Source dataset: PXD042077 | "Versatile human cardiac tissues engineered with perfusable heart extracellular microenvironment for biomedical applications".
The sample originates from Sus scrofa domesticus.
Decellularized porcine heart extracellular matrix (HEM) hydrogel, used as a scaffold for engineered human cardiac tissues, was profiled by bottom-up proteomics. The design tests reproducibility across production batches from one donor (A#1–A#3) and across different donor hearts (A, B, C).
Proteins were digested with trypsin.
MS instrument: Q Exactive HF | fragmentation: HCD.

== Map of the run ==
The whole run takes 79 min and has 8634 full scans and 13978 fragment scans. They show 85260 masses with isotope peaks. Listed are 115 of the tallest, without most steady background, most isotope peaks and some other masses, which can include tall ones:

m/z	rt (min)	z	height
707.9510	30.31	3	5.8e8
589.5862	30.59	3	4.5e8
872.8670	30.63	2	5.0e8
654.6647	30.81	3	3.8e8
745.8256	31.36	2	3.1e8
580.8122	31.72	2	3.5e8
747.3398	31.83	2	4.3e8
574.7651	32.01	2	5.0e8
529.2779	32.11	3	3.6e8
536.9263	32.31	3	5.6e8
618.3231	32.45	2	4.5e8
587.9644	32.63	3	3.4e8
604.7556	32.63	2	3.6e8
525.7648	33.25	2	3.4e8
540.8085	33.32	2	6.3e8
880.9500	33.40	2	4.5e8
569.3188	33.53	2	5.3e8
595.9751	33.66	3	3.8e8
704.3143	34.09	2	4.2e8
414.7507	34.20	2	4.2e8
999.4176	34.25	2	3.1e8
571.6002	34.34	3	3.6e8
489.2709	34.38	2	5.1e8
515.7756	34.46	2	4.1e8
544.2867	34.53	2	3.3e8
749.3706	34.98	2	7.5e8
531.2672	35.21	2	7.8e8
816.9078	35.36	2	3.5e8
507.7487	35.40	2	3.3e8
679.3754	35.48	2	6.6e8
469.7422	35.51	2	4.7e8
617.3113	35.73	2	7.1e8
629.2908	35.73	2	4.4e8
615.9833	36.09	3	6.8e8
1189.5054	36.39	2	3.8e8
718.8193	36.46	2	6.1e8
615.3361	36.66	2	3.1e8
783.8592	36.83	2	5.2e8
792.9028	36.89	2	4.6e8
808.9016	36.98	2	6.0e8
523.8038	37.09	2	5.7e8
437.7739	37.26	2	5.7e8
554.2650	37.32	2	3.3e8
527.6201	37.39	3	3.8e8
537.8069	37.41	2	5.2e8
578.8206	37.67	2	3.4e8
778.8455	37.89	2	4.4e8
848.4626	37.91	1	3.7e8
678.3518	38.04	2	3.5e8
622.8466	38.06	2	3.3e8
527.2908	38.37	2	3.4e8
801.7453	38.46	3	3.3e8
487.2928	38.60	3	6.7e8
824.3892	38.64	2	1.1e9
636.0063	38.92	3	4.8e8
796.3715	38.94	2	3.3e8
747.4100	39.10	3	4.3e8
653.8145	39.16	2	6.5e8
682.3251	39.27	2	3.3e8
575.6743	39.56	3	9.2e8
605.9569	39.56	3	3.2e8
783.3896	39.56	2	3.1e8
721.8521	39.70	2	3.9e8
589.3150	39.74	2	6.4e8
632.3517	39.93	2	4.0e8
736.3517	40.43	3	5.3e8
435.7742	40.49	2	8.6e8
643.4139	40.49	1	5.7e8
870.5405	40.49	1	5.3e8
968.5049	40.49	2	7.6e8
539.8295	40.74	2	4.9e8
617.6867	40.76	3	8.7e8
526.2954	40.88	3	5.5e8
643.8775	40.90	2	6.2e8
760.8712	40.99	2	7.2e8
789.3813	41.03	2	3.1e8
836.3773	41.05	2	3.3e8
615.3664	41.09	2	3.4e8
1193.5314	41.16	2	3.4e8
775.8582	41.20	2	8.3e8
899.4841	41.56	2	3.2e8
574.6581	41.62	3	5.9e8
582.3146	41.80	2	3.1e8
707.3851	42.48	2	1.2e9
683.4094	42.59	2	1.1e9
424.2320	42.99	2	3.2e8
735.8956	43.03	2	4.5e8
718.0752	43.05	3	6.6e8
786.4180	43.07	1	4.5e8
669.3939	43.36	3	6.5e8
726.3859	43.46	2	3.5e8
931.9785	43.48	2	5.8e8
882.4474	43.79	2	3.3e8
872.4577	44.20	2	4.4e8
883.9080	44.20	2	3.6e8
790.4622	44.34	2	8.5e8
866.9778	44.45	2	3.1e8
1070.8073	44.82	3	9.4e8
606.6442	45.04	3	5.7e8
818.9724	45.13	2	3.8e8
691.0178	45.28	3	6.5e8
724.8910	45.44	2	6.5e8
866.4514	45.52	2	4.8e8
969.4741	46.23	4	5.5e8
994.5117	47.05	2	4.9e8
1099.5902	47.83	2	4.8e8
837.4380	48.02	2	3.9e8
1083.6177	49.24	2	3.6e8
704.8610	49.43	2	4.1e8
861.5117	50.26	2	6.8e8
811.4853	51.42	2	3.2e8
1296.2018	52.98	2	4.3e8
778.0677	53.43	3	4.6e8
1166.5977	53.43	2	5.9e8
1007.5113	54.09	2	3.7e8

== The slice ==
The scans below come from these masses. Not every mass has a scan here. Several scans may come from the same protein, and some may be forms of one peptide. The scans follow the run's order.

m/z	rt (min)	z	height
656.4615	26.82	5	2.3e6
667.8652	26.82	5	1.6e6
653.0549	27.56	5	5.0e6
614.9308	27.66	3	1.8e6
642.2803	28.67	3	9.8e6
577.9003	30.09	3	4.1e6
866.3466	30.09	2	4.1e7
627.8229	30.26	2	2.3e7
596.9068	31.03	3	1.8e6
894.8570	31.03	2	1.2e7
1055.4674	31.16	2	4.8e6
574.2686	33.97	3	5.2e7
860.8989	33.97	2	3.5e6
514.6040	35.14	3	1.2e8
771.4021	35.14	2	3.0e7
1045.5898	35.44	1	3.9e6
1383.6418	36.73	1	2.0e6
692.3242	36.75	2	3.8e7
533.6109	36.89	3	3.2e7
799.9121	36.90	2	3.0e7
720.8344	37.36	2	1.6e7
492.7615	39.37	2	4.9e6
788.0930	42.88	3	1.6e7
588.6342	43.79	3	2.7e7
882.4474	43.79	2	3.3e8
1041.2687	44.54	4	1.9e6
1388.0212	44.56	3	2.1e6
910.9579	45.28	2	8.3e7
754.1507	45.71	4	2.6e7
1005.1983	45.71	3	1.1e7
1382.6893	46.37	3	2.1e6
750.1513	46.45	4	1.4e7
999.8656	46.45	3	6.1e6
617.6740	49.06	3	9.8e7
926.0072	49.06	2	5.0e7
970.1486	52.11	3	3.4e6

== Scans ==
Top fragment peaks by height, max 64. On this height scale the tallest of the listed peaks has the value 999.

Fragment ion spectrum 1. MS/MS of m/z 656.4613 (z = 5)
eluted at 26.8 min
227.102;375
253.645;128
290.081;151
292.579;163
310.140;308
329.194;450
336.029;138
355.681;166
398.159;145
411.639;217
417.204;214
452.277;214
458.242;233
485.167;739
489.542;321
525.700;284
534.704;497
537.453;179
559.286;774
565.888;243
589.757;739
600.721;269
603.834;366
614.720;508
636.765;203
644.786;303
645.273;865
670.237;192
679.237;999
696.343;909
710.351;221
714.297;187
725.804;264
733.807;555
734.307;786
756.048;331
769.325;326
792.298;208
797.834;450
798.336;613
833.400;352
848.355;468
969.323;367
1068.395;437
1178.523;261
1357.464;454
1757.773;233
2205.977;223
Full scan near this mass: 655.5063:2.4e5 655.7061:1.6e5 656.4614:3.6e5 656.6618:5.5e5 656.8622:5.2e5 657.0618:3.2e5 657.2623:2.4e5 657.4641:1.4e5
Call: C[+57.0215]SC[+57.0215]HGHTEVC[+57.0215]EPETGAC[+57.0215]QGC[+57.0215]QHHTEGPR
Match probability: 0.99
Lower-ranked matches: none found
Identified fragments: 227.10 = internal EP, 290.08 = internal C[+57.0215]E, 329.19 = y3, 411.64 = b7-H2O^2, 417.20 = y7^2, 458.24 = y4, 485.17 = b8^2, 489.54 = y12^3, 525.70 = b9-H2O^2, 534.70 = b9^2, 559.29 = y5, 589.76 = y10^2, 614.72 = b10^2, 644.79 = y11-H2O^2, 645.27 = y11-NH3^2, 670.24 = b11-H2O^2, 679.24 = b11^2, 696.34 = y6, 733.81 = y12^2, 734.31 = y12^2+i, 769.33 = y13^2, 792.30 = b13^2, 797.83 = y14^2, 798.34 = y14^2+i, 833.40 = y7, 848.36 = y15^2, 969.32 = b8, 1068.40 = b9, 1178.52 = y10, 1357.46 = b11

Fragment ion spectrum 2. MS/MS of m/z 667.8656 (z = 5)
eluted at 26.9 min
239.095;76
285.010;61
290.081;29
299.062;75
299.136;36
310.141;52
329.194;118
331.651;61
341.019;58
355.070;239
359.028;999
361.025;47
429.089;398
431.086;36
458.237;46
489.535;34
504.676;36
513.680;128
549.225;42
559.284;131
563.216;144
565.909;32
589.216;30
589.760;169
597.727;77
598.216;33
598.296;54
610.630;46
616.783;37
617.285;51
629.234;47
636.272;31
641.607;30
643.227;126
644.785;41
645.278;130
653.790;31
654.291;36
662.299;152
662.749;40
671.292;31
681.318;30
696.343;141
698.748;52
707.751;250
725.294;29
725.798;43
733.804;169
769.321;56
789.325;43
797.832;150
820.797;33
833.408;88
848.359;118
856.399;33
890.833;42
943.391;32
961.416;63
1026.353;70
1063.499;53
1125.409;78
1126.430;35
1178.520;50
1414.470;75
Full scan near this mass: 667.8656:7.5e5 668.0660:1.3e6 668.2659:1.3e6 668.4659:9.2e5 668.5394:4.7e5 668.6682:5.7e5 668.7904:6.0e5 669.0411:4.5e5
Call: [+57.0215]-C[+57.0215]SC[+57.0215]HGHTEVC[+57.0215]EPETGAC[+57.0215]QGC[+57.0215]QHHTEGPR
Match probability: 0.30
Lower-ranked matches: C[+57.0215]SC[+57.0215]H[+57.0215]GHTEVC[+57.0215]EPETGAC[+57.0215]QGC[+57.0215]QHHTEGPR (prob. 0.20); C[+57.0215]SC[+57.0215]HGH[+57.0215]TEVC[+57.0215]EPETGAC[+57.0215]QGC[+57.0215]QHHTEGPR (prob. 0.20)
Identified fragments for the leading candidate: 290.08 = internal C[+57.0215]E, 329.19 = y3, 458.24 = y4, 489.54 = y12^3, 504.68 = b8-H2O^2, 513.68 = b8^2, 559.28 = y5, 563.22 = b9^2, 565.91 = y15^3, 589.76 = y10^2, 643.23 = b10^2, 644.79 = y11-H2O^2, 645.28 = y11-NH3^2, 653.79 = y11^2, 654.29 = y11^2+i, 696.34 = y6, 698.75 = b11-H2O^2, 707.75 = b11^2, 725.29 = y12-NH3^2, 725.80 = y12-NH3^2+i, 733.80 = y12^2, 769.32 = y13^2, 789.33 = y14-NH3^2, 797.83 = y14^2, 820.80 = b13^2, 833.41 = y7, 848.36 = y15^2, 890.83 = b15-H2O^2, 961.42 = y17^2, 1026.35 = b8, 1125.41 = b9, 1178.52 = y10

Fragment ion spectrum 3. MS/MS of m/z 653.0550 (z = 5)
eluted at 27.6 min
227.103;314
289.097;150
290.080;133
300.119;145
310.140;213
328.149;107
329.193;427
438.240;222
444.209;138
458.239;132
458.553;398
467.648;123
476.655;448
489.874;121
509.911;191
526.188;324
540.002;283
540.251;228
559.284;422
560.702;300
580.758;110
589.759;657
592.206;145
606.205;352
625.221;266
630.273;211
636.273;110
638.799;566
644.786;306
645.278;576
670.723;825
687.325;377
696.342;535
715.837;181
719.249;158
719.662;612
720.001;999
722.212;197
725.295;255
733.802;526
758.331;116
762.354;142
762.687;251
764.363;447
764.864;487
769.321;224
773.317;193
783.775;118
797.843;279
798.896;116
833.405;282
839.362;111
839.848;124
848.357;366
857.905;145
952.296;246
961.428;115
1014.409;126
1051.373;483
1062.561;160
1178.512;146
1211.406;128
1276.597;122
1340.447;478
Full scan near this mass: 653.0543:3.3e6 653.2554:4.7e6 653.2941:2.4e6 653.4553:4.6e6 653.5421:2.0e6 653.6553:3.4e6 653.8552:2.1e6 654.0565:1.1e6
Compared with scan 1, this peptide measures about 17.03 Da lighter. Recurring here: scan 1's y5, y6, y7, y10, y10^2, y12^2, y13^2 and y15^2. Moved by the same mass, divided by the ion's charge: that scan's b8 to 952.30, b8^2 to 476.66, b9 to 1051.37, b9^2 to 526.19, b10^2 to 606.21.
Call: C[+39.9949]SC[+57.0215]HGHTEVC[+57.0215]EPETGAC[+57.0215]QGC[+57.0215]QHHTEGPR
Match probability: 0.70
Lower-ranked matches: none found
Identified fragments: 227.10 = internal EP, 289.10 = internal C[+57.0215]Q, 290.08 = internal C[+57.0215]E, 310.14 = internal PET-H2O, 328.15 = internal PET, 329.19 = y3, 458.24 = y4, 467.65 = b8-H2O^2, 476.66 = b8^2, 526.19 = b9^2, 559.28 = y5, 580.76 = y10-H2O^2, 589.76 = y10^2, 606.21 = b10^2, 644.79 = y11-H2O^2, 645.28 = y11-NH3^2, 670.72 = b11^2, 696.34 = y6, 719.25 = b12^2, 722.21 = b6, 725.30 = y12-NH3^2, 733.80 = y12^2, 769.32 = y13^2, 783.78 = b13^2, 833.41 = y7, 839.85 = y15-NH3^2, 848.36 = y15^2, 952.30 = b8, 1051.37 = b9, 1178.51 = y10, 1211.41 = b10, 1340.45 = b11

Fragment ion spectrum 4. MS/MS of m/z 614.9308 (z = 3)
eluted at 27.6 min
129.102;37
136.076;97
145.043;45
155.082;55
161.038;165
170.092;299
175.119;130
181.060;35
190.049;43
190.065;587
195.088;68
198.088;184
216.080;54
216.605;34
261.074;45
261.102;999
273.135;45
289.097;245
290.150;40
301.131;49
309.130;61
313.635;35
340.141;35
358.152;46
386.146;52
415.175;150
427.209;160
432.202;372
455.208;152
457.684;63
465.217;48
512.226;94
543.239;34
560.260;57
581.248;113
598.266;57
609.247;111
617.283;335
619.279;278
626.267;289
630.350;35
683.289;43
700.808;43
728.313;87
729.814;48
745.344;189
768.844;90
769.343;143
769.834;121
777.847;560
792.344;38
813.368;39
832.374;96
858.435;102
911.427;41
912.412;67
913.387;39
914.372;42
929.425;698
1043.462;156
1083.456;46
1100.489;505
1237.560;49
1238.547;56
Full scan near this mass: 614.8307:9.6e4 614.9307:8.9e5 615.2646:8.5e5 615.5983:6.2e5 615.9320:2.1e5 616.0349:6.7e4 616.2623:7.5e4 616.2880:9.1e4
Call: [+57.0215]-C[+57.0215]APGYHGNPSQGQPC[+57.0215]R
Match probability: 0.75
Lower-ranked matches: none found
Identified fragments: 136.08 = Imm-Y, 155.08 = internal PG, 175.12 = y1, 190.07 = a1, 195.09 = internal HG, 216.61 = y3^2, 261.10 = a2, 273.14 = internal YH-CO, 289.10 = b2, 301.13 = internal YH, 309.13 = internal HGN, 358.15 = a3, 386.15 = b3, 415.18 = y3-NH3, 432.20 = y3, 457.68 = b8^2, 465.22 = y8^2, 512.23 = internal PGYHG, 543.24 = y4-NH3, 560.26 = y4, 609.25 = p-NH3^3, 617.28 = y5, 619.28 = y11^2, 626.27 = internal PGYHGN, 700.81 = y12^2, 728.31 = y6-NH3, 745.34 = y6, 768.84 = y14-H2O^2, 769.34 = y14-NH3^2, 777.85 = y14^2, 813.37 = y15^2, 832.37 = y7, 911.43 = y8-H2O, 929.43 = y8, 1043.46 = y9, 1083.46 = y10-NH3, 1100.49 = y10, 1237.56 = y11

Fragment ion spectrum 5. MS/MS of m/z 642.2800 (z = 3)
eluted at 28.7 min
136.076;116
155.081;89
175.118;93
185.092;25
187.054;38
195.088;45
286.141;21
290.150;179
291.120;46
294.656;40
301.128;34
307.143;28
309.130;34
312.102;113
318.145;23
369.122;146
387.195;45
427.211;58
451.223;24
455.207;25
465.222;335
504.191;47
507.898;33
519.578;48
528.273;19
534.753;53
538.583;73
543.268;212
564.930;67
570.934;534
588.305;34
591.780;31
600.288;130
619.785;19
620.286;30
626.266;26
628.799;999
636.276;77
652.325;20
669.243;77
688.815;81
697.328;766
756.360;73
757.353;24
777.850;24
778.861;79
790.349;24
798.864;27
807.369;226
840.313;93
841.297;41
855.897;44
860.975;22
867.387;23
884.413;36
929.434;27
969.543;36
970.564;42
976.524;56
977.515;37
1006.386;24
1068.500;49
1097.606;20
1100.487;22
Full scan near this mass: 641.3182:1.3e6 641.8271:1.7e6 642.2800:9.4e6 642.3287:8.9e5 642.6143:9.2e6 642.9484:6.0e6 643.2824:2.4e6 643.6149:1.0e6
Call: C[+39.9949]APGYHGNPSQGQPC[+57.0215]RR
Match probability: 0.75
Lower-ranked matches: none found
Identified fragments: 136.08 = Imm-Y, 155.08 = internal PG, 175.12 = y1, 185.09 = internal PS, 187.05 = a2, 195.09 = internal HG, 286.14 = y4-NH3^2, 294.66 = y4^2, 301.13 = internal YH, 309.13 = internal HGN, 312.10 = b3, 318.15 = internal PGY, 369.12 = b4, 387.20 = y6^2, 451.22 = y7^2, 455.21 = internal PGYH, 504.19 = b10-NH3^2, 534.75 = y9-NH3^2, 538.58 = y14^3, 543.27 = y9^2, 570.93 = y15^3, 588.31 = y4, 591.78 = y10-NH3^2, 600.29 = y10^2, 620.29 = y11-NH3^2, 626.27 = internal PGYHGN, 628.80 = y11^2, 636.28 = p-H2O^3, 669.24 = b6, 688.82 = y12-NH3^2, 697.33 = y12^2, 756.36 = y6-NH3, 778.86 = y13^2, 798.86 = y14-NH3^2, 807.37 = y14^2, 840.31 = b8, 855.90 = y15^2, 884.41 = y7-NH3, 1006.39 = b10-H2O, 1068.50 = y9-NH3

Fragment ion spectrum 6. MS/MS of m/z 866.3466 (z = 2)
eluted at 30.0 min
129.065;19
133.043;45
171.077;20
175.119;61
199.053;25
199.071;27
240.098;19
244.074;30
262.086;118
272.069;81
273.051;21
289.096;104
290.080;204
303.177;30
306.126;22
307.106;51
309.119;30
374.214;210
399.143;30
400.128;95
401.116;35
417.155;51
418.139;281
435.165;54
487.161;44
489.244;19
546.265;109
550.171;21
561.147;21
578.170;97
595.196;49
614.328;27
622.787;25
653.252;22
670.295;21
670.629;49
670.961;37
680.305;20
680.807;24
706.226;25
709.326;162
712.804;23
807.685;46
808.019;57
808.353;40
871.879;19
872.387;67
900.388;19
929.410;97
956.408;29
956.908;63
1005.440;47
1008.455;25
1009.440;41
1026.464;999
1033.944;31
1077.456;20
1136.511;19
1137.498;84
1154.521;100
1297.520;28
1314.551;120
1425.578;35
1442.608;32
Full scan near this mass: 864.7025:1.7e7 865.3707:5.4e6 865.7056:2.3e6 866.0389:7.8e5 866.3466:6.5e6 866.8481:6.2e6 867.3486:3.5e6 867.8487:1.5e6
Call: C[+57.0215]EQC[+57.0215]QPGYYGDAQR
Match probability: 0.99
Lower-ranked matches: none found
Identified fragments: 133.04 = a1, 175.12 = y1, 262.09 = a2, 272.07 = b2-H2O, 289.10 = internal QC[+57.0215], 290.08 = b2, 303.18 = y2, 374.21 = y3, 400.13 = b3-H2O, 401.12 = b3-NH3, 417.16 = internal QC[+57.0215]Q, 418.14 = b3, 489.24 = y4, 546.27 = y5, 550.17 = a4, 561.15 = b4-NH3, 578.17 = b4, 653.25 = internal PGYYGD, 706.23 = b5, 709.33 = y6, 712.80 = y12-H2O^2, 872.39 = y7, 929.41 = y8, 1008.46 = y9-H2O, 1009.44 = y9-NH3, 1026.46 = y9, 1136.51 = y10-H2O, 1137.50 = y10-NH3, 1154.52 = y10, 1297.52 = y11-NH3, 1314.55 = y11, 1425.58 = y12-NH3, 1442.61 = y12

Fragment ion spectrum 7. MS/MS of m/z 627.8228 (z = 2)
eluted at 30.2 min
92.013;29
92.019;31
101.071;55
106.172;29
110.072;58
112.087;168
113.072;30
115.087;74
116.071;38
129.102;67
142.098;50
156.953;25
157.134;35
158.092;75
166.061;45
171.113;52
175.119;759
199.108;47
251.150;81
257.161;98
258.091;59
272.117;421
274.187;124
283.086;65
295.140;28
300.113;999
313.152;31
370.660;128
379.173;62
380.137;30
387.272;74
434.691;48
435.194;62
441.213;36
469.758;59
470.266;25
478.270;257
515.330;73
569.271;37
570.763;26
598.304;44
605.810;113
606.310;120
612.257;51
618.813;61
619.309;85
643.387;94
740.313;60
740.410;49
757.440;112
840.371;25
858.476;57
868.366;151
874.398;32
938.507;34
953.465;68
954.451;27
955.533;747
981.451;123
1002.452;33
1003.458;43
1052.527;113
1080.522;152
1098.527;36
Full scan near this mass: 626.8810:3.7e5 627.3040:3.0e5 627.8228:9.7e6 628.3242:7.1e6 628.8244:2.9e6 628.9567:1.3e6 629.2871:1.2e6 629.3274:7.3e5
Call: C[+39.9949]RPTNQQIVR
Match probability: 0.75
Lower-ranked matches: none found
Identified fragments: 101.07 = Imm-Q, 112.09 = Imm-R-NH3, 158.09 = y1-NH3, 171.11 = internal PT-CO, 175.12 = y1, 199.11 = internal PT, 257.16 = y2-NH3, 272.12 = a2, 274.19 = y2, 283.09 = b2-NH3, 295.14 = internal PTN-H2O, 300.11 = b2, 313.15 = internal PTN, 370.66 = b6^2, 380.14 = b3-NH3, 387.27 = y3, 434.69 = b7^2, 441.21 = internal PTNQ, 469.76 = y8-NH3^2, 478.27 = y8^2, 515.33 = y4, 569.27 = internal PTNQQ, 612.26 = b5, 618.81 = p-H2O^2, 619.31 = p-NH3^2, 643.39 = y5, 740.31 = b6, 740.41 = y6-NH3, 858.48 = y7, 868.37 = b7, 938.51 = y8-NH3, 953.47 = a8, 955.53 = y8, 981.45 = b8, 1052.53 = a9, 1080.52 = b9

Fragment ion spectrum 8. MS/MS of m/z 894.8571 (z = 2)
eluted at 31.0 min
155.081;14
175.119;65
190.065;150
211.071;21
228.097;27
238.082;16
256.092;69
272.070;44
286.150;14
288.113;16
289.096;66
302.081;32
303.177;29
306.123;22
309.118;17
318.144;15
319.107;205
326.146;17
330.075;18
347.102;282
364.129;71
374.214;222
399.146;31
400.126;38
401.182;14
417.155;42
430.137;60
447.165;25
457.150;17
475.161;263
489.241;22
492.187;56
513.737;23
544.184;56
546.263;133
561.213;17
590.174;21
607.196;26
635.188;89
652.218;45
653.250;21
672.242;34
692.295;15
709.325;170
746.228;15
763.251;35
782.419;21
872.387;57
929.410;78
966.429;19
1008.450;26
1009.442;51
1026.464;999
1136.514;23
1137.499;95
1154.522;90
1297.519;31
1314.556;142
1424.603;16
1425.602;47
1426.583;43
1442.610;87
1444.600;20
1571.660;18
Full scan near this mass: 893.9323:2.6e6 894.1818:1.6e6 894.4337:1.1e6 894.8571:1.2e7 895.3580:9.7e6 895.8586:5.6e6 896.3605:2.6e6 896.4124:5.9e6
Against scan 6, this peptide measures about 57.02 Da heavier. Shared peaks include that scan's y5, y6, y7, y8, y9, y10, y11 and y12. Shifted by that mass: that scan's b2 to 347.10, b3 to 475.16, b4 to 635.19, b5 to 763.25.
Call: [+57.0215]-C[+57.0215]EQC[+57.0215]QPGYYGDAQR
Match probability: 0.90
Lower-ranked matches: none found
Identified fragments: 155.08 = internal PG, 175.12 = y1, 190.07 = a1, 286.15 = y2-NH3, 289.10 = internal QC[+57.0215], 303.18 = y2, 318.14 = internal PGY, 319.11 = a2, 347.10 = b2, 374.21 = y3, 417.16 = internal QC[+57.0215]Q, 447.17 = a3, 457.15 = b3-H2O, 475.16 = b3, 489.24 = y4, 513.74 = y9^2, 546.26 = y5, 607.20 = a4, 635.19 = b4, 692.30 = y6-NH3, 709.33 = y6, 746.23 = b5-NH3, 763.25 = b5, 872.39 = y7, 929.41 = y8, 1008.45 = y9-H2O, 1009.44 = y9-NH3, 1026.46 = y9, 1136.51 = y10-H2O, 1137.50 = y10-NH3, 1154.52 = y10, 1297.52 = y11-NH3, 1314.56 = y11, 1424.60 = y12-H2O, 1442.61 = y12, 1571.66 = y13

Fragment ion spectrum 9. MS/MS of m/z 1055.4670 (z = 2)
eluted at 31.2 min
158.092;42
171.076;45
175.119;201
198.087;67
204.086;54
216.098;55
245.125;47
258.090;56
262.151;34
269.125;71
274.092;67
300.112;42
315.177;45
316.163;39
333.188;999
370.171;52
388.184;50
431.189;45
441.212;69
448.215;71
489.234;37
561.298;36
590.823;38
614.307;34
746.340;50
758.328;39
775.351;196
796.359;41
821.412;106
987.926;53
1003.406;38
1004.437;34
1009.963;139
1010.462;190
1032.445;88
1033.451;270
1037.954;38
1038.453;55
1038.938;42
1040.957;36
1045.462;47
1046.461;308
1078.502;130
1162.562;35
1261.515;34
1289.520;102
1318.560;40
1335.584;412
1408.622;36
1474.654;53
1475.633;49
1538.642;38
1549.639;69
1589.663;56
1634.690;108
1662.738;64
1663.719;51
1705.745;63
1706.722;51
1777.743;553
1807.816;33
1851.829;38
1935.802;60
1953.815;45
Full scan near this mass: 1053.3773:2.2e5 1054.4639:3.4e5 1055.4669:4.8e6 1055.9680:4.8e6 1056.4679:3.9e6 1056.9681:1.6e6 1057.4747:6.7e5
Call: [+57.0215]-GTATAC[+57.0215]RPC[+57.0215]PC[+57.0215]PYIDASR
Match probability: 0.70
Lower-ranked matches: none found
Identified fragments: 158.09 = y1-NH3, 175.12 = y1, 198.09 = b2-H2O, 216.10 = b2, 245.13 = y2-NH3, 258.09 = internal PC[+57.0215], 262.15 = y2, 269.13 = b3-H2O, 315.18 = y3-H2O, 316.16 = y3-NH3, 333.19 = y3, 370.17 = b4-H2O, 388.18 = b4, 431.19 = y4-NH3, 441.21 = b5-H2O, 448.22 = y4, 489.23 = internal PYID, 561.30 = y5, 746.34 = y12^2, 758.33 = b7-NH3, 775.35 = b7, 821.41 = y7, 1004.44 = a9, 1032.45 = b9, 1046.46 = p-H2O^2, 1078.50 = y9, 1289.52 = b11, 1318.56 = y11-NH3, 1335.58 = y11, 1474.65 = y12-NH3, 1549.64 = b13, 1634.69 = y13-NH3, 1777.74 = b15, 1935.80 = b17

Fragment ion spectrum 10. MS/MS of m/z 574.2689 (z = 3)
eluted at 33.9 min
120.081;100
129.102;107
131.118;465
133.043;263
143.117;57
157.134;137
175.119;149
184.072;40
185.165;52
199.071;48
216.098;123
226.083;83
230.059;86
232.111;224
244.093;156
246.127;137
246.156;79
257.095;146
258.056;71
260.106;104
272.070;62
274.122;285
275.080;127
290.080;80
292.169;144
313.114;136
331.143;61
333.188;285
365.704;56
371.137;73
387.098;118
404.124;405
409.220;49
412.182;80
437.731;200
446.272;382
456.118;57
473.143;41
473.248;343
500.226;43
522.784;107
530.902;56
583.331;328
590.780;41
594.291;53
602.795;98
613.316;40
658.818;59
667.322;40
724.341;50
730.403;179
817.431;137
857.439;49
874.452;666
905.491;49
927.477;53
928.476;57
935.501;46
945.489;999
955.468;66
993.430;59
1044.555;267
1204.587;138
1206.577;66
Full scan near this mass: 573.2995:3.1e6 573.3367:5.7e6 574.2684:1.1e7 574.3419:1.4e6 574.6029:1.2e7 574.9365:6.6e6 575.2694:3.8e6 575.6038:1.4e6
Call: LC[+57.0215]NEC[+57.0215]VAGSFHLSAR
Match probability: 0.99
Lower-ranked matches: none found
Identified fragments: 120.08 = Imm-F, 133.04 = Imm-C(cam), 175.12 = y1, 216.10 = internal AGS, 226.08 = internal NE-H2O, 232.11 = internal C[+57.0215]V-CO, 244.09 = internal NE, 246.13 = a2, 246.16 = y2, 260.11 = internal C[+57.0215]V, 272.07 = internal EC[+57.0215]-H2O, 274.12 = b2, 275.08 = internal C[+57.0215]N, 290.08 = internal EC[+57.0215], 292.17 = y5^2, 331.14 = internal C[+57.0215]VA, 333.19 = y3, 365.70 = y6^2, 371.14 = b3-NH3, 404.12 = internal C[+57.0215]NE, 409.22 = y7^2, 437.73 = y8^2, 446.27 = y4, 473.25 = y9^2, 522.78 = y10^2, 583.33 = y5, 594.29 = y11-NH3^2, 602.80 = y11^2, 667.32 = y12^2, 724.34 = y13^2, 730.40 = y6, 817.43 = y7, 874.45 = y8, 927.48 = y9-H2O, 928.48 = y9-H2O+i, 945.49 = y9, 1044.56 = y10, 1204.59 = y11

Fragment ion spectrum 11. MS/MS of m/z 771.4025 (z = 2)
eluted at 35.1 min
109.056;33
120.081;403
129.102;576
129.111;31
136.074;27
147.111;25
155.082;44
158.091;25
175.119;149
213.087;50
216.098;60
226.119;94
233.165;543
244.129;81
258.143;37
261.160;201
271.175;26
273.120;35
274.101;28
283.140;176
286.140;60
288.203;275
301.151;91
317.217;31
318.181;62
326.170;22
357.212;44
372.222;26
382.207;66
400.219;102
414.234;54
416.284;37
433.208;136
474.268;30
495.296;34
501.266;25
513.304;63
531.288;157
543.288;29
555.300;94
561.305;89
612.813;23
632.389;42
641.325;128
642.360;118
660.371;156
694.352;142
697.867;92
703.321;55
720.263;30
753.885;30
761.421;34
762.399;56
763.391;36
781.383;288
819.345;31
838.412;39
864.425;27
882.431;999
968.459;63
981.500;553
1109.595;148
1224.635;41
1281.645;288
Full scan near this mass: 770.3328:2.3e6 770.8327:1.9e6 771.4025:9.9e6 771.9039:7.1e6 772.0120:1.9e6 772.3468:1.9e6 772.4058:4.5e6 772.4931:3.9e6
Call: FLGDKVTSYGGELR
Match probability: 0.99
Lower-ranked matches: none found
Identified fragments: 120.08 = Imm-F, 136.07 = Imm-Y, 158.09 = y1-NH3, 175.12 = y1, 233.17 = a2, 244.13 = internal DK, 261.16 = b2, 271.18 = y2-NH3, 286.14 = internal LGD, 288.20 = y2, 301.15 = internal GDK, 318.18 = b3, 400.22 = y3-NH3, 414.23 = internal LGDK, 433.21 = b4, 474.27 = y4, 531.29 = y5, 543.29 = b5-H2O, 555.30 = y10^2, 561.31 = b5, 612.81 = y11^2, 641.33 = y12^2, 642.36 = b6-H2O, 660.37 = b6, 694.35 = y6, 697.87 = y13^2, 761.42 = b7, 762.40 = p-H2O^2, 781.38 = y7, 864.43 = y8-H2O, 882.43 = y8, 981.50 = y9, 1109.60 = y10, 1281.65 = y12

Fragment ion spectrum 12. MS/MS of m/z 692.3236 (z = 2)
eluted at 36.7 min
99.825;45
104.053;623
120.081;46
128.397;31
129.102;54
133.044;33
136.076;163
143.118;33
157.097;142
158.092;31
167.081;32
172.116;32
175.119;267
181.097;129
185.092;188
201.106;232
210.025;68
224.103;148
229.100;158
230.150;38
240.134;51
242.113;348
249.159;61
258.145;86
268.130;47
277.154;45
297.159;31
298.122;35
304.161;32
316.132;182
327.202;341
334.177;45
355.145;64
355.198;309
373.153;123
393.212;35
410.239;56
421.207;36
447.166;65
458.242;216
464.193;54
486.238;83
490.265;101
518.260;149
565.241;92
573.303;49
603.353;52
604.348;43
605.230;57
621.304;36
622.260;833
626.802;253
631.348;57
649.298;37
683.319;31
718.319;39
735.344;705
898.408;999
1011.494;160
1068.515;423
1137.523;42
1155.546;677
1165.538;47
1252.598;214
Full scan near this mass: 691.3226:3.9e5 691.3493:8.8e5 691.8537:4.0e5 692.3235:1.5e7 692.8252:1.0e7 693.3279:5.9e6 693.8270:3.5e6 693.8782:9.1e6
Call: MPSGLYLGTC[+57.0215]ER
Match probability: 0.99
Lower-ranked matches: none found
Identified fragments: 104.05 = Imm-M, 133.04 = Imm-C(cam), 136.08 = Imm-Y, 157.10 = internal PS-CO, 158.09 = y1-NH3, 167.08 = internal PS-H2O, 175.12 = y1, 185.09 = internal PS, 201.11 = a2, 224.10 = internal PSG-H2O, 229.10 = b2, 240.13 = internal SGL-H2O, 242.11 = internal PSG, 249.16 = internal LY-CO, 258.15 = internal SGL, 277.15 = internal LY, 298.12 = b3-H2O, 304.16 = y2, 316.13 = b3, 334.18 = internal GLY, 355.15 = b4-H2O, 355.20 = internal PSGL, 373.15 = b4, 421.21 = internal SGLY, 447.17 = y3-NH3, 458.24 = a5, 464.19 = y3, 486.24 = b5, 518.26 = internal PSGLY, 565.24 = y4, 605.23 = y5-NH3, 621.30 = a6, 622.26 = y5, 626.80 = y11^2, 631.35 = internal PSGLYL, 649.30 = b6, 683.32 = p-H2O^2, 718.32 = y6-NH3, 735.34 = y6, 898.41 = y7, 1011.49 = y8, 1068.52 = y9, 1155.55 = y10, 1252.60 = y11

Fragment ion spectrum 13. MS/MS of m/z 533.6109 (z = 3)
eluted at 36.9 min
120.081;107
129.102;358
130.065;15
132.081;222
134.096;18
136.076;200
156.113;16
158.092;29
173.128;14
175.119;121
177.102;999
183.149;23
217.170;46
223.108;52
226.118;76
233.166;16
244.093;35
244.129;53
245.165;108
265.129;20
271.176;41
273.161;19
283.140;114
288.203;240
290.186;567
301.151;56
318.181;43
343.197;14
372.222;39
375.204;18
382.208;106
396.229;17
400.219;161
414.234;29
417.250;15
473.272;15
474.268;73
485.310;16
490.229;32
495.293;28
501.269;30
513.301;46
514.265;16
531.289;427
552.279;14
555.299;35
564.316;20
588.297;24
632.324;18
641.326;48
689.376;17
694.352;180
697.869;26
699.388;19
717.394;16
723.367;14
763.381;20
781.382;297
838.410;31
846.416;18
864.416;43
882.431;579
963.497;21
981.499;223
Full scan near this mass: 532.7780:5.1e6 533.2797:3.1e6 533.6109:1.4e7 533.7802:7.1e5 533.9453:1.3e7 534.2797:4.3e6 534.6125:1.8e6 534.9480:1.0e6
Against scan 11, this peptide measures about 57.02 Da heavier. Shared peaks include scan 11's y5, y6, y7, y8, y9, y10^2, y12^2 and y13^2. Shifted by that mass: scan 11's b2 to 318.18, b3 to 375.20, b4 to 490.23, b6 to 717.39.
Call: [+57.0215]-FLGDKVTSYGGELR
Match probability: 0.90
Lower-ranked matches: none found
Identified fragments: 120.08 = Imm-F, 136.08 = Imm-Y, 158.09 = y1-NH3, 175.12 = y1, 177.10 = a1, 244.09 = internal GGE, 244.13 = internal DK, 271.18 = y2-NH3, 288.20 = y2, 290.19 = a2, 301.15 = b5-NH3^2, 318.18 = b2, 343.20 = internal DKV, 375.20 = b3, 400.22 = y3-NH3, 414.23 = internal LGDK, 417.25 = y3, 474.27 = y4, 490.23 = b4, 514.27 = y5-NH3, 531.29 = y5, 555.30 = y10^2, 632.32 = y12-H2O^2, 641.33 = y12^2, 694.35 = y6, 697.87 = y13^2, 699.39 = b6-H2O, 717.39 = b6, 763.38 = y7-H2O, 781.38 = y7, 864.42 = y8-H2O, 882.43 = y8, 963.50 = y9-H2O, 981.50 = y9

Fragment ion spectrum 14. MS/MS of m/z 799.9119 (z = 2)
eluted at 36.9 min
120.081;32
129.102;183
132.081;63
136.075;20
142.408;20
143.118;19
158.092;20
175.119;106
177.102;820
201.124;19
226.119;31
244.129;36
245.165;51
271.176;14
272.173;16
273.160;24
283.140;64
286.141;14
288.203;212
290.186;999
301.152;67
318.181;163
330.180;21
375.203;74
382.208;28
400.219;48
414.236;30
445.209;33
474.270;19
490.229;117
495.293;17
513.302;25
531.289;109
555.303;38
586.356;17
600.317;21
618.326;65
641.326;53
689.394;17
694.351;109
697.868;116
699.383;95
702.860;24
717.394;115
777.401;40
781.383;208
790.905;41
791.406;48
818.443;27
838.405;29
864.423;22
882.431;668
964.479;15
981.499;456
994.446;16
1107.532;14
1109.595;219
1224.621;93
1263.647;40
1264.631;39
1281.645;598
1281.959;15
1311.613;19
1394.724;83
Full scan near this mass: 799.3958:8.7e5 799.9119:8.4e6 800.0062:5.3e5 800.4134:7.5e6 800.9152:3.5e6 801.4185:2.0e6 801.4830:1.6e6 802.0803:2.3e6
Same neutral mass as scan 13, at another charge and at about the same time. The peaks in common include scan 13's y5, y6, y7, y8, y9, y10^2, y12^2 and y13^2.
Call: [+57.0215]-FLGDKVTSYGGELR
Match probability: 0.85
Lower-ranked matches: none found
Identified fragments: 120.08 = Imm-F, 136.08 = Imm-Y, 158.09 = y1-NH3, 175.12 = y1, 177.10 = a1, 201.12 = internal VT, 244.13 = internal DK, 271.18 = y2-NH3, 286.14 = internal LGD, 288.20 = y2, 290.19 = a2, 301.15 = internal GDK, 318.18 = b2, 375.20 = b3, 400.22 = y3-NH3, 414.24 = internal LGDK, 474.27 = y4, 490.23 = b4, 531.29 = y5, 555.30 = y10^2, 600.32 = b5-H2O, 618.33 = b5, 641.33 = y12^2, 689.39 = a6, 694.35 = y6, 697.87 = y13^2, 699.38 = b6-H2O, 717.39 = b6, 781.38 = y7, 790.91 = p-H2O^2, 791.41 = p-NH3^2, 818.44 = b7, 864.42 = y8-H2O, 882.43 = y8, 964.48 = y9-NH3, 981.50 = y9, 1109.60 = y10, 1224.62 = y11, 1281.65 = y12, 1311.61 = b12, 1394.72 = y13

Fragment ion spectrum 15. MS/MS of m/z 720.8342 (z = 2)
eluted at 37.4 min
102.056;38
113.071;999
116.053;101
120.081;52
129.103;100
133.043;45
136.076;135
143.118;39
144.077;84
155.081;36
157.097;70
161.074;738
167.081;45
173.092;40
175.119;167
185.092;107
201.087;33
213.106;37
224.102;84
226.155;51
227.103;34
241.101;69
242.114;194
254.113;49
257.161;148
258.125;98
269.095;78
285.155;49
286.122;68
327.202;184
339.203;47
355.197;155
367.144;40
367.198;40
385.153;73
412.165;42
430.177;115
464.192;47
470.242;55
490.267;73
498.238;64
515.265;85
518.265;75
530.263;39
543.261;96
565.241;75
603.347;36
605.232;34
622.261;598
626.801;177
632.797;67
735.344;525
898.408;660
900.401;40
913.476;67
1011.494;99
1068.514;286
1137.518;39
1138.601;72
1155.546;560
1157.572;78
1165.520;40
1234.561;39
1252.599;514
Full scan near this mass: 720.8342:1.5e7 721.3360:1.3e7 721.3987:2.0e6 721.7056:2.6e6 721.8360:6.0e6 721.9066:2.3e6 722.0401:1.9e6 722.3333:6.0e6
Compared with scan 12, the neutral mass is about 57.02 Da heavier. Recurring here: that scan's y5, y6, y7, y8, y9, y10, y11 and y11^2. Shifted by that mass: that scan's b2 to 286.12, b4 to 430.18, b5 to 543.26.
Call: [+57.0215]-MPSGLYLGTC[+57.0215]ER
Match probability: 0.75
Lower-ranked matches: M[+57.0215]PSGLYLGTC[+57.0215]ER (prob. 0.15)
Identified fragments for the leading candidate: 102.06 = Imm-E, 133.04 = Imm-C(cam), 136.08 = Imm-Y, 157.10 = internal PS-CO, 161.07 = a1, 167.08 = internal PS-H2O, 175.12 = y1, 185.09 = internal PS, 224.10 = internal PSG-H2O, 242.11 = internal PSG, 258.13 = a2, 286.12 = b2, 355.20 = internal PSGL, 412.17 = b4-H2O, 430.18 = b4, 464.19 = y3, 515.27 = a5, 518.27 = internal PSGLY, 543.26 = b5, 565.24 = y4, 605.23 = y5-NH3, 622.26 = y5, 626.80 = y11^2, 735.34 = y6, 898.41 = y7, 1011.49 = y8, 1068.51 = y9, 1137.52 = b10, 1155.55 = y10, 1252.60 = y11

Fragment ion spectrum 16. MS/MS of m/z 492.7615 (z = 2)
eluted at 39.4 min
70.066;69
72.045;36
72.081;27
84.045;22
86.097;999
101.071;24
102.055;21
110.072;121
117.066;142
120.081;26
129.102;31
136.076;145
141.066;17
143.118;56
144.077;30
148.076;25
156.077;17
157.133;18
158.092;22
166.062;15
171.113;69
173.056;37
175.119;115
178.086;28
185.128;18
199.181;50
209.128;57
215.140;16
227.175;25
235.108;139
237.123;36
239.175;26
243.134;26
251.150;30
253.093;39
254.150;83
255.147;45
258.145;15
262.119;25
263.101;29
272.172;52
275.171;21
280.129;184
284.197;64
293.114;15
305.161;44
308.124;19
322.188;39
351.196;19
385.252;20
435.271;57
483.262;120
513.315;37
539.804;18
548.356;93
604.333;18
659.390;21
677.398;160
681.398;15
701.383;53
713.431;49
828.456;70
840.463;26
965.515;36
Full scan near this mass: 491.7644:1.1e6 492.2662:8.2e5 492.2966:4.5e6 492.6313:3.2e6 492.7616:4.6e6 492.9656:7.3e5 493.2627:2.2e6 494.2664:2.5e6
Call: [+57.0215]-SYEIIFR
Match probability: 0.85
Lower-ranked matches: none found
Identified fragments: 84.05 = Imm-E-H2O, 86.10 = Imm-L/I, 102.06 = Imm-E, 117.07 = a1, 120.08 = Imm-F, 136.08 = Imm-Y, 158.09 = y1-NH3, 175.12 = y1, 199.18 = internal II-CO, 215.14 = internal EI-CO, 227.18 = internal II, 243.13 = internal EI, 280.13 = a2, 293.11 = internal YE, 305.16 = y2-NH3, 308.12 = b2, 322.19 = y2, 435.27 = y3, 548.36 = y4, 659.39 = y5-H2O, 677.40 = y5, 840.46 = y6

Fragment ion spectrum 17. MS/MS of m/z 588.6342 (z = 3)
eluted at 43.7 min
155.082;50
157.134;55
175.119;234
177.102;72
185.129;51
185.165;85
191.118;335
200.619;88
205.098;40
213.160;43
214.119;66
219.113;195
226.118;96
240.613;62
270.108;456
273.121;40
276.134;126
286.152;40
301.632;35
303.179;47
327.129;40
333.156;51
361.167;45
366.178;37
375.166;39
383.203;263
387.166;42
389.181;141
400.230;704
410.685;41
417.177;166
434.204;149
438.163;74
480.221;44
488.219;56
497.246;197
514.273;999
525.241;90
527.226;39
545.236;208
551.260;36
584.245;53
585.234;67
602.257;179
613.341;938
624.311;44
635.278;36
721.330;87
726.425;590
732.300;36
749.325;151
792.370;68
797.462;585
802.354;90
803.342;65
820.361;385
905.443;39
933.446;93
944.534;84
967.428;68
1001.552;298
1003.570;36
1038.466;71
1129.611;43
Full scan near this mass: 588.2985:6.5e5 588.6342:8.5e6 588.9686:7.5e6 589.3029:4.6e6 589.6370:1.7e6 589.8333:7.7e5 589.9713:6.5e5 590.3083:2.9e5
Call: FAPGDFQGFALVNPQR
Match probability: 0.99
Lower-ranked matches: none found
Identified fragments: 155.08 = internal PG, 157.13 = internal AL-CO, 175.12 = y1, 177.10 = internal GF-CO, 185.13 = internal AL, 185.17 = internal LV-CO, 191.12 = a2, 200.62 = y3^2, 205.10 = internal GF, 213.16 = internal LV, 214.12 = internal VN, 219.11 = b2, 226.12 = internal PQ, 270.11 = internal PGD, 276.13 = internal FQ, 286.15 = y2-NH3, 303.18 = y2, 333.16 = internal FQG, 383.20 = y3-NH3, 400.23 = y3, 417.18 = internal PGDF, 480.22 = internal FQGF, 488.22 = b5, 497.25 = y4-NH3, 514.27 = y4, 545.24 = internal PGDFQ, 602.26 = internal PGDFQG, 613.34 = y5, 635.28 = b6, 726.43 = y6, 792.37 = a8, 797.46 = y7, 802.35 = b8-H2O, 803.34 = b8-NH3, 820.36 = b8, 944.53 = y8, 967.43 = b9, 1001.55 = y9, 1038.47 = b10, 1129.61 = y10

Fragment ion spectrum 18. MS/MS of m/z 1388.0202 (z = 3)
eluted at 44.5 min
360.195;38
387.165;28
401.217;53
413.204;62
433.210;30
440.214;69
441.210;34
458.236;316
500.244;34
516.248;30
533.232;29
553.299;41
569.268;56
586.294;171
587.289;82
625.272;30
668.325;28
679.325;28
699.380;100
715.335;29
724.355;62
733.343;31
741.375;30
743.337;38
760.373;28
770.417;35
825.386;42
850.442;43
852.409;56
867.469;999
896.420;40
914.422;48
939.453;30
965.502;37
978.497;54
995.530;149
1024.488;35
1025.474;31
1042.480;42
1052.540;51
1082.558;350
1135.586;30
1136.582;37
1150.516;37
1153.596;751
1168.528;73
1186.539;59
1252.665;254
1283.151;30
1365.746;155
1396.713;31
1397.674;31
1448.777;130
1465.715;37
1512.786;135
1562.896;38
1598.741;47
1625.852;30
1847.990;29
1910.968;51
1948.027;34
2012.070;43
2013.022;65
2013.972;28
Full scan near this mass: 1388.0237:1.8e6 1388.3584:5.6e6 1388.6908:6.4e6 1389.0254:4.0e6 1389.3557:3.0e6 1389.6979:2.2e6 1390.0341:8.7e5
Call: YSLSYTAGAQGSPLSDPDVQITGNNIM[+15.9949]LVASQPALQGPER
Match probability: 0.90
Lower-ranked matches: none found
Identified fragments: 360.20 = internal M[+15.9949]LV, 387.17 = internal TGNN, 401.22 = y3, 413.20 = internal PLSD, 433.21 = b4-H2O, 440.21 = internal PDVQ, 441.21 = y4-NH3, 458.24 = y4, 553.30 = internal PDVQI, 569.27 = y5-NH3, 586.29 = y5, 699.38 = y6, 715.34 = b6, 770.42 = y7, 825.39 = b8-H2O, 850.44 = y8-NH3, 867.47 = y8, 896.42 = b9-H2O, 914.42 = b9, 978.50 = y9-NH3, 995.53 = y9, 1024.49 = b10-H2O, 1042.48 = b10, 1082.56 = y10, 1135.59 = y11-H2O, 1136.58 = y11-NH3, 1153.60 = y11, 1168.53 = b12-H2O, 1186.54 = b12, 1252.67 = y12, 1365.75 = y13, 1448.78 = y14-CH4SO, 1465.72 = b15-H2O, 1512.79 = y14, 1598.74 = b16, 1625.85 = y15, 1910.97 = y18, 1948.03 = y19-CH4SO

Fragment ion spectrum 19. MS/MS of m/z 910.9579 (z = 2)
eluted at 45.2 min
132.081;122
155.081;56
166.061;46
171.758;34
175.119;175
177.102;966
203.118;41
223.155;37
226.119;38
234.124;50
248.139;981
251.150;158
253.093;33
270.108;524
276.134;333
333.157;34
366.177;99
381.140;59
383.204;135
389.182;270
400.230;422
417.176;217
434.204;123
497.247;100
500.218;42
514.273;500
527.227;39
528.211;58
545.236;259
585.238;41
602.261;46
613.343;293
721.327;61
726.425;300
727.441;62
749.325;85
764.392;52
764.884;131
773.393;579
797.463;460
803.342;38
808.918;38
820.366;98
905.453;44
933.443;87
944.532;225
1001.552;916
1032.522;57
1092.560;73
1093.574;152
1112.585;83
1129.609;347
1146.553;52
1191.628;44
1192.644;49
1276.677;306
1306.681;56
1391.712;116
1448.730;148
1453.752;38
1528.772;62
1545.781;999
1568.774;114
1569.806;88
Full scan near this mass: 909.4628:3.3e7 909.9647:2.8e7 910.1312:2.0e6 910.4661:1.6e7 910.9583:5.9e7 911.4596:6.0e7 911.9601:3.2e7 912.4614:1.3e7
Relative to scan 17, the neutral mass is about 57.02 Da heavier. Recurring here: scan 17's y3, y4, y5, y6, y7, y8, y9 and y10. Shifted by that mass: scan 17's b2 to 276.13, b5 to 545.24.
Call: [+57.0215]-FAPGDFQGFALVNPQR
Match probability: 0.70
Lower-ranked matches: none found
Identified fragments: 155.08 = internal PG, 175.12 = y1, 177.10 = a1, 226.12 = internal PQ, 248.14 = a2, 270.11 = internal PGD, 276.13 = b2, 333.16 = internal FQG, 383.20 = y3-NH3, 400.23 = y3, 417.18 = internal PGDF, 497.25 = y4-NH3, 514.27 = y4, 527.23 = b5-H2O, 545.24 = b5, 602.26 = internal PGDFQG, 613.34 = y5, 726.43 = y6, 764.39 = y14-H2O^2, 764.88 = y14-NH3^2, 773.39 = y14^2, 797.46 = y7, 803.34 = b7-NH3, 808.92 = y15^2, 820.37 = b7, 944.53 = y8, 1001.55 = y9, 1112.59 = y10-NH3, 1129.61 = y10, 1276.68 = y11, 1391.71 = y12, 1448.73 = y13, 1545.78 = y14

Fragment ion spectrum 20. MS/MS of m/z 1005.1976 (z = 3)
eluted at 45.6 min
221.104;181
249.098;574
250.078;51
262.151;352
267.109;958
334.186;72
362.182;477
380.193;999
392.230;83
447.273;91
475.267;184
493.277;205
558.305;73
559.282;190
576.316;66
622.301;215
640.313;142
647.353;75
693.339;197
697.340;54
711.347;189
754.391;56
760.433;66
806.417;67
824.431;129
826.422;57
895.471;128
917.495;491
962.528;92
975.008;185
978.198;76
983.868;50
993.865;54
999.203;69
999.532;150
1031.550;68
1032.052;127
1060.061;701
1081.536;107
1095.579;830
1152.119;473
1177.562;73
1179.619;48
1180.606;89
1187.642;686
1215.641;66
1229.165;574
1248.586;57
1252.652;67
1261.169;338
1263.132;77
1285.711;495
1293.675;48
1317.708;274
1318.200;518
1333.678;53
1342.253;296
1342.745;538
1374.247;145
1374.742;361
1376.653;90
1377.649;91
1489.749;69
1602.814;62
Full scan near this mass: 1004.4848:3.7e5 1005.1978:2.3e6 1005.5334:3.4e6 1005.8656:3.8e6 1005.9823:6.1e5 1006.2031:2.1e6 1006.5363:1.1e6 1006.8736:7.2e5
Call: EHLLM[+15.9949]ALAGIDTLLIQASYTQRPAESR
Match probability: 0.99
Lower-ranked matches: none found
Identified fragments: 249.10 = b2-H2O, 262.15 = y2, 267.11 = b2, 362.18 = b3-H2O, 380.19 = b3, 475.27 = b4-H2O, 493.28 = b4, 559.28 = y5, 576.32 = b5-CH4SO, 622.30 = b5-H2O, 640.31 = b5, 647.35 = b6-CH4SO, 693.34 = b6-H2O, 697.34 = y12^2, 711.35 = b6, 760.43 = b7-CH4SO, 806.42 = b7-H2O, 824.43 = b7, 826.42 = y7-NH3, 895.47 = b8, 917.50 = y16^2, 975.01 = y17^2, 983.87 = p-CH4SO^3, 1031.55 = y18^2, 1032.05 = y18^2+i, 1060.06 = y19^2, 1095.58 = y20^2, 1152.12 = y21^2, 1177.56 = y10-NH3, 1180.61 = b11, 1187.64 = y22^2, 1248.59 = y11-NH3, 1252.65 = y23-NH3^2, 1317.71 = y24^2, 1318.20 = y24^2+i, 1374.25 = y25^2, 1374.74 = y25^2+i, 1376.65 = y12-NH3, 1377.65 = y12-NH3+i, 1489.75 = y13-NH3, 1602.81 = y14-NH3

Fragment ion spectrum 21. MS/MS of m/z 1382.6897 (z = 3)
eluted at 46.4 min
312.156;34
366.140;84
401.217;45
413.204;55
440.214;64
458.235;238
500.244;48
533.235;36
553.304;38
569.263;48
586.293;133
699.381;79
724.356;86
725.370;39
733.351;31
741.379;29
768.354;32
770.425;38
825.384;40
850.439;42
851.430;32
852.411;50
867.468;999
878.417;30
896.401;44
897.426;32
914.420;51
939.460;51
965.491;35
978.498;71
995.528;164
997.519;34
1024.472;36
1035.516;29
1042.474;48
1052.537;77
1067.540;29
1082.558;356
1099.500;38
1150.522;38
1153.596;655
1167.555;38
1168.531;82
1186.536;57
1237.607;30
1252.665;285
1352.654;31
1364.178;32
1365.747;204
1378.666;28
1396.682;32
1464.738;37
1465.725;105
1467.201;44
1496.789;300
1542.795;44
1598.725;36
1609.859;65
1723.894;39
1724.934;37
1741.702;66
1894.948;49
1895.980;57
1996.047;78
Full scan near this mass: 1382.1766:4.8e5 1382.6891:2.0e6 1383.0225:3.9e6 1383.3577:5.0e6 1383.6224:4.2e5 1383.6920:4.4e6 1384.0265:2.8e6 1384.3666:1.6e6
Compared with scan 18, the neutral mass is about 15.99 Da lighter. Recurring here: scan 18's y6, y7, y8, y9, y10, y11, y12 and y13. Moved by the same mass: scan 18's y14 to 1496.79, y15 to 1609.86, y18 to 1894.95.
Call: YSLSYTAGAQGSPLSDPDVQITGNNIMLVASQPALQGPER
Match probability: 0.99
Lower-ranked matches: none found
Identified fragments: 312.16 = internal PDV, 401.22 = y3, 413.20 = internal PLSD, 440.21 = internal PDVQ, 458.24 = y4, 569.26 = y5-NH3, 586.29 = y5, 699.38 = y6, 768.35 = b7-H2O, 770.43 = y7, 825.38 = b8-H2O, 850.44 = y8-NH3, 867.47 = y8, 896.40 = b9-H2O, 914.42 = b9, 978.50 = y9-NH3, 995.53 = y9, 1024.47 = b10-H2O, 1042.47 = b10, 1082.56 = y10, 1099.50 = b11, 1153.60 = y11, 1168.53 = b12-H2O, 1186.54 = b12, 1252.67 = y12, 1365.75 = y13, 1378.67 = b14-H2O, 1396.68 = b14, 1465.73 = b15-H2O, 1496.79 = y14, 1598.73 = b16, 1609.86 = y15, 1723.89 = y16, 1894.95 = y18, 1996.05 = y19

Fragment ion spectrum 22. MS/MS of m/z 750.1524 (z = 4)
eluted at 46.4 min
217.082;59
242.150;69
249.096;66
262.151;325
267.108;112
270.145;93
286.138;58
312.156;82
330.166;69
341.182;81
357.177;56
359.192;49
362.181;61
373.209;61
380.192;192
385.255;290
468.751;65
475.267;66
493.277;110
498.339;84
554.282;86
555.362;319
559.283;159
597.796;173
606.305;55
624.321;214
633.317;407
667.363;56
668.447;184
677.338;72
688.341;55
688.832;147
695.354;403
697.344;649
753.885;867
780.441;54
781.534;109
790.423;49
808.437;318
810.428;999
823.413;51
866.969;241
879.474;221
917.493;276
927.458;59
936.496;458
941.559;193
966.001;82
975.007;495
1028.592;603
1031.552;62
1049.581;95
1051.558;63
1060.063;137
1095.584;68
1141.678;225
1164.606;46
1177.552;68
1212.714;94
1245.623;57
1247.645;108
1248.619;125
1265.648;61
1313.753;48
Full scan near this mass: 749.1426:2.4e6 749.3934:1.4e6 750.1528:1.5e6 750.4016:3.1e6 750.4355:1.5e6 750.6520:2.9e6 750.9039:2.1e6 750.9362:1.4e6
Against scan 20, the neutral mass is about 15.99 Da lighter. Recurring here: that scan's y2, y5, y12^2, y16^2, y17^2, y18^2, y19^2 and y20^2. Shifted by that mass: scan 20's b5 to 624.32, b6 to 695.35, b7 to 808.44, b8 to 879.47, b11 to 1164.61.
Call: EHLLMALAGIDTLLIQASYTQRPAESR
Match probability: 0.99
Lower-ranked matches: none found
Identified fragments: 217.08 = internal DT, 242.15 = internal IQ, 249.10 = b2-H2O, 262.15 = y2, 267.11 = b2, 286.14 = internal GID, 312.16 = internal IDT-H2O, 330.17 = internal IDT, 357.18 = internal AGID, 362.18 = b3-H2O, 380.19 = b3, 468.75 = b9^2, 475.27 = b4-H2O, 493.28 = b4, 554.28 = y9^2, 559.28 = y5, 597.80 = y10^2, 606.31 = b5-H2O, 624.32 = b5, 633.32 = y11^2, 667.36 = a6, 677.34 = b6-H2O, 688.34 = y12-H2O^2, 688.83 = y12-NH3^2, 695.35 = b6, 697.34 = y12^2, 753.89 = y13^2, 780.44 = a7, 790.42 = b7-H2O, 808.44 = b7, 810.43 = y14^2, 866.97 = y15^2, 879.47 = b8, 917.49 = y16^2, 927.46 = y8-NH3, 936.50 = b9, 966.00 = y17-H2O^2, 975.01 = y17^2, 1031.55 = y18^2, 1049.58 = b10, 1060.06 = y19^2, 1095.58 = y20^2, 1164.61 = b11, 1177.55 = y10-NH3, 1247.65 = b12-H2O, 1265.65 = b12

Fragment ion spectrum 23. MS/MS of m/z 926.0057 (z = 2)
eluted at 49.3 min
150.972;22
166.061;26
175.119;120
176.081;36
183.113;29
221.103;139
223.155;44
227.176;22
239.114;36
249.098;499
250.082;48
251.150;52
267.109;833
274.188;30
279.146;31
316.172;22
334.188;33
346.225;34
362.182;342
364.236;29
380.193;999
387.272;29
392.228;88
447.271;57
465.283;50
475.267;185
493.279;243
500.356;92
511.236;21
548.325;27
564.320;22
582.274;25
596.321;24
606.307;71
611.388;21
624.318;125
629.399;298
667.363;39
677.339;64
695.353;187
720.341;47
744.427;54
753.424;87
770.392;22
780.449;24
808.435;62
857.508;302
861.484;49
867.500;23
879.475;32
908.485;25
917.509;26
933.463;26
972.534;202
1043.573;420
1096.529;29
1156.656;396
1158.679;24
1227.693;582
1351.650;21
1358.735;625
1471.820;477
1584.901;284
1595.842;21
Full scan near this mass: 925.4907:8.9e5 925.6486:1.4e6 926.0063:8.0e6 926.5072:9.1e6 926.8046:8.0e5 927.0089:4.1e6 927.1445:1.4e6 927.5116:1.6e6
Call: EHLLMALADLDELLVR
Match probability: 0.99
Lower-ranked matches: none found
Identified fragments: 175.12 = y1, 223.16 = internal HL-CO, 227.18 = internal LL, 239.11 = a2, 249.10 = b2-H2O, 251.15 = internal HL, 267.11 = b2, 274.19 = y2, 362.18 = b3-H2O, 364.24 = internal HLL, 380.19 = b3, 387.27 = y3, 465.28 = a4, 475.27 = b4-H2O, 493.28 = b4, 500.36 = y4, 596.32 = a5, 606.31 = b5-H2O, 611.39 = y5-H2O, 624.32 = b5, 629.40 = y5, 667.36 = a6, 677.34 = b6-H2O, 695.35 = b6, 744.43 = y6, 808.44 = b7, 857.51 = y7, 861.48 = y15^2, 879.48 = b8, 972.53 = y8, 1043.57 = y9, 1156.66 = y10, 1227.69 = y11, 1351.65 = b12, 1358.74 = y12, 1471.82 = y13, 1584.90 = y14

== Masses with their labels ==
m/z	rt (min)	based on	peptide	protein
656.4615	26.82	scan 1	C[+57.0215]SC[+57.0215]HGHTEVC[+57.0215]EPETGAC[+57.0215]QGC[+57.0215]QHHTEGPR	Basement membrane-specific heparan sulfate proteoglycan core protein (A0A481BCW8)
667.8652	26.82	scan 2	[+57.0215]-C[+57.0215]SC[+57.0215]HGHTEVC[+57.0215]EPETGAC[+57.0215]QGC[+57.0215]QHHTEGPR (only a guess)	Basement membrane-specific heparan sulfate proteoglycan core protein (A0A481BCW8), if the peptide is right
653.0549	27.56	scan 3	C[+39.9949]SC[+57.0215]HGHTEVC[+57.0215]EPETGAC[+57.0215]QGC[+57.0215]QHHTEGPR (uncertain)	Basement membrane-specific heparan sulfate proteoglycan core protein (A0A481BCW8), if the peptide is right
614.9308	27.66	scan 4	[+57.0215]-C[+57.0215]APGYHGNPSQGQPC[+57.0215]R (uncertain)	Basement membrane-specific heparan sulfate proteoglycan core protein (A0A481BCW8), if the peptide is right
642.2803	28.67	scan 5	C[+39.9949]APGYHGNPSQGQPC[+57.0215]RR (uncertain)	Basement membrane-specific heparan sulfate proteoglycan core protein (A0A481BCW8), if the peptide is right
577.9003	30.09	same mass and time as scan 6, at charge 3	C[+57.0215]EQC[+57.0215]QPGYYGDAQR	Basement membrane-specific heparan sulfate proteoglycan core protein (A0A481BCW8)
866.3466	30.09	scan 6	C[+57.0215]EQC[+57.0215]QPGYYGDAQR	Basement membrane-specific heparan sulfate proteoglycan core protein (A0A481BCW8)
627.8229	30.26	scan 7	C[+39.9949]RPTNQQIVR (uncertain)	Basement membrane-specific heparan sulfate proteoglycan core protein (A0A481BCW8), if the peptide is right
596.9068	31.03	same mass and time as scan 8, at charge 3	[+57.0215]-C[+57.0215]EQC[+57.0215]QPGYYGDAQR	Basement membrane-specific heparan sulfate proteoglycan core protein (A0A481BCW8)
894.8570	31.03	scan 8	[+57.0215]-C[+57.0215]EQC[+57.0215]QPGYYGDAQR	Basement membrane-specific heparan sulfate proteoglycan core protein (A0A481BCW8)
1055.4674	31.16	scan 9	[+57.0215]-GTATAC[+57.0215]RPC[+57.0215]PC[+57.0215]PYIDASR (uncertain)	Basement membrane-specific heparan sulfate proteoglycan core protein (A0A481BCW8), if the peptide is right
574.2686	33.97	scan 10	LC[+57.0215]NEC[+57.0215]VAGSFHLSAR	Basement membrane-specific heparan sulfate proteoglycan core protein (A0A481BCW8)
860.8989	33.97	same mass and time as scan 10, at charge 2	LC[+57.0215]NEC[+57.0215]VAGSFHLSAR	Basement membrane-specific heparan sulfate proteoglycan core protein (A0A481BCW8)
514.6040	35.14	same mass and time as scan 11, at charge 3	FLGDKVTSYGGELR	Basement membrane-specific heparan sulfate proteoglycan core protein (A0A481BCW8)
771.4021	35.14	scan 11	FLGDKVTSYGGELR	Basement membrane-specific heparan sulfate proteoglycan core protein (A0A481BCW8)
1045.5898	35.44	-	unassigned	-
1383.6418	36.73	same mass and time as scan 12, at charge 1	MPSGLYLGTC[+57.0215]ER	Basement membrane-specific heparan sulfate proteoglycan core protein (A0A481BCW8)
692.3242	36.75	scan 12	MPSGLYLGTC[+57.0215]ER	Basement membrane-specific heparan sulfate proteoglycan core protein (A0A481BCW8)
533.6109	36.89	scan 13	[+57.0215]-FLGDKVTSYGGELR	Basement membrane-specific heparan sulfate proteoglycan core protein (A0A481BCW8)
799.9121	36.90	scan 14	[+57.0215]-FLGDKVTSYGGELR	Basement membrane-specific heparan sulfate proteoglycan core protein (A0A481BCW8)
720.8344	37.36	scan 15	[+57.0215]-MPSGLYLGTC[+57.0215]ER (site uncertain)	Basement membrane-specific heparan sulfate proteoglycan core protein (A0A481BCW8)
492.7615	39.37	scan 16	[+57.0215]-SYEIIFR	Basement membrane-specific heparan sulfate proteoglycan core protein (A0A481BCW8)
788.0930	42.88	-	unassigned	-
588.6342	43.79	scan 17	FAPGDFQGFALVNPQR	Basement membrane-specific heparan sulfate proteoglycan core protein (A0A481BCW8)
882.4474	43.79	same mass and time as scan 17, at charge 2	FAPGDFQGFALVNPQR	Basement membrane-specific heparan sulfate proteoglycan core protein (A0A481BCW8)
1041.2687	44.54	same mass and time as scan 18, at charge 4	YSLSYTAGAQGSPLSDPDVQITGNNIM[+15.9949]LVASQPALQGPER	Basement membrane-specific heparan sulfate proteoglycan core protein (A0A481BCW8)
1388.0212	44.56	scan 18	YSLSYTAGAQGSPLSDPDVQITGNNIM[+15.9949]LVASQPALQGPER	Basement membrane-specific heparan sulfate proteoglycan core protein (A0A481BCW8)
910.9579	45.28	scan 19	[+57.0215]-FAPGDFQGFALVNPQR (uncertain)	Basement membrane-specific heparan sulfate proteoglycan core protein (A0A481BCW8), if the peptide is right
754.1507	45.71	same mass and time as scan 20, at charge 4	EHLLM[+15.9949]ALAGIDTLLIQASYTQRPAESR	Basement membrane-specific heparan sulfate proteoglycan core protein (A0A481BCW8)
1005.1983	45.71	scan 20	EHLLM[+15.9949]ALAGIDTLLIQASYTQRPAESR	Basement membrane-specific heparan sulfate proteoglycan core protein (A0A481BCW8)
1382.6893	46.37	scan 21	YSLSYTAGAQGSPLSDPDVQITGNNIMLVASQPALQGPER	Basement membrane-specific heparan sulfate proteoglycan core protein (A0A481BCW8)
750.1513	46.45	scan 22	EHLLMALAGIDTLLIQASYTQRPAESR	Basement membrane-specific heparan sulfate proteoglycan core protein (A0A481BCW8)
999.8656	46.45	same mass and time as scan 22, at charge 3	EHLLMALAGIDTLLIQASYTQRPAESR	Basement membrane-specific heparan sulfate proteoglycan core protein (A0A481BCW8)
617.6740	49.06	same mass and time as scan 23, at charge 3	EHLLMALADLDELLVR	Basement membrane-specific heparan sulfate proteoglycan core protein (A0A481BCW8)
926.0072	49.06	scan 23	EHLLMALADLDELLVR	Basement membrane-specific heparan sulfate proteoglycan core protein (A0A481BCW8)
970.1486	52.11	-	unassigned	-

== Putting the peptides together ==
- Scans 1, 6, 8, 10, 11, 12, 13, 14, 15, 16, 17, 18, 20, 21, 22 and 23: 10 peptides of Basement membrane-specific heparan sulfate proteoglycan core protein (A0A481BCW8). These scans cover residues 905-919, 1000-1013, 1078-1104, 1150-1203, 1352-1367, 1421-1460, 1462-1468 and 1483-1498 of its 4403 residues. Scans 2, 3, 4, 5, 7, 9 and 19 may belong here too.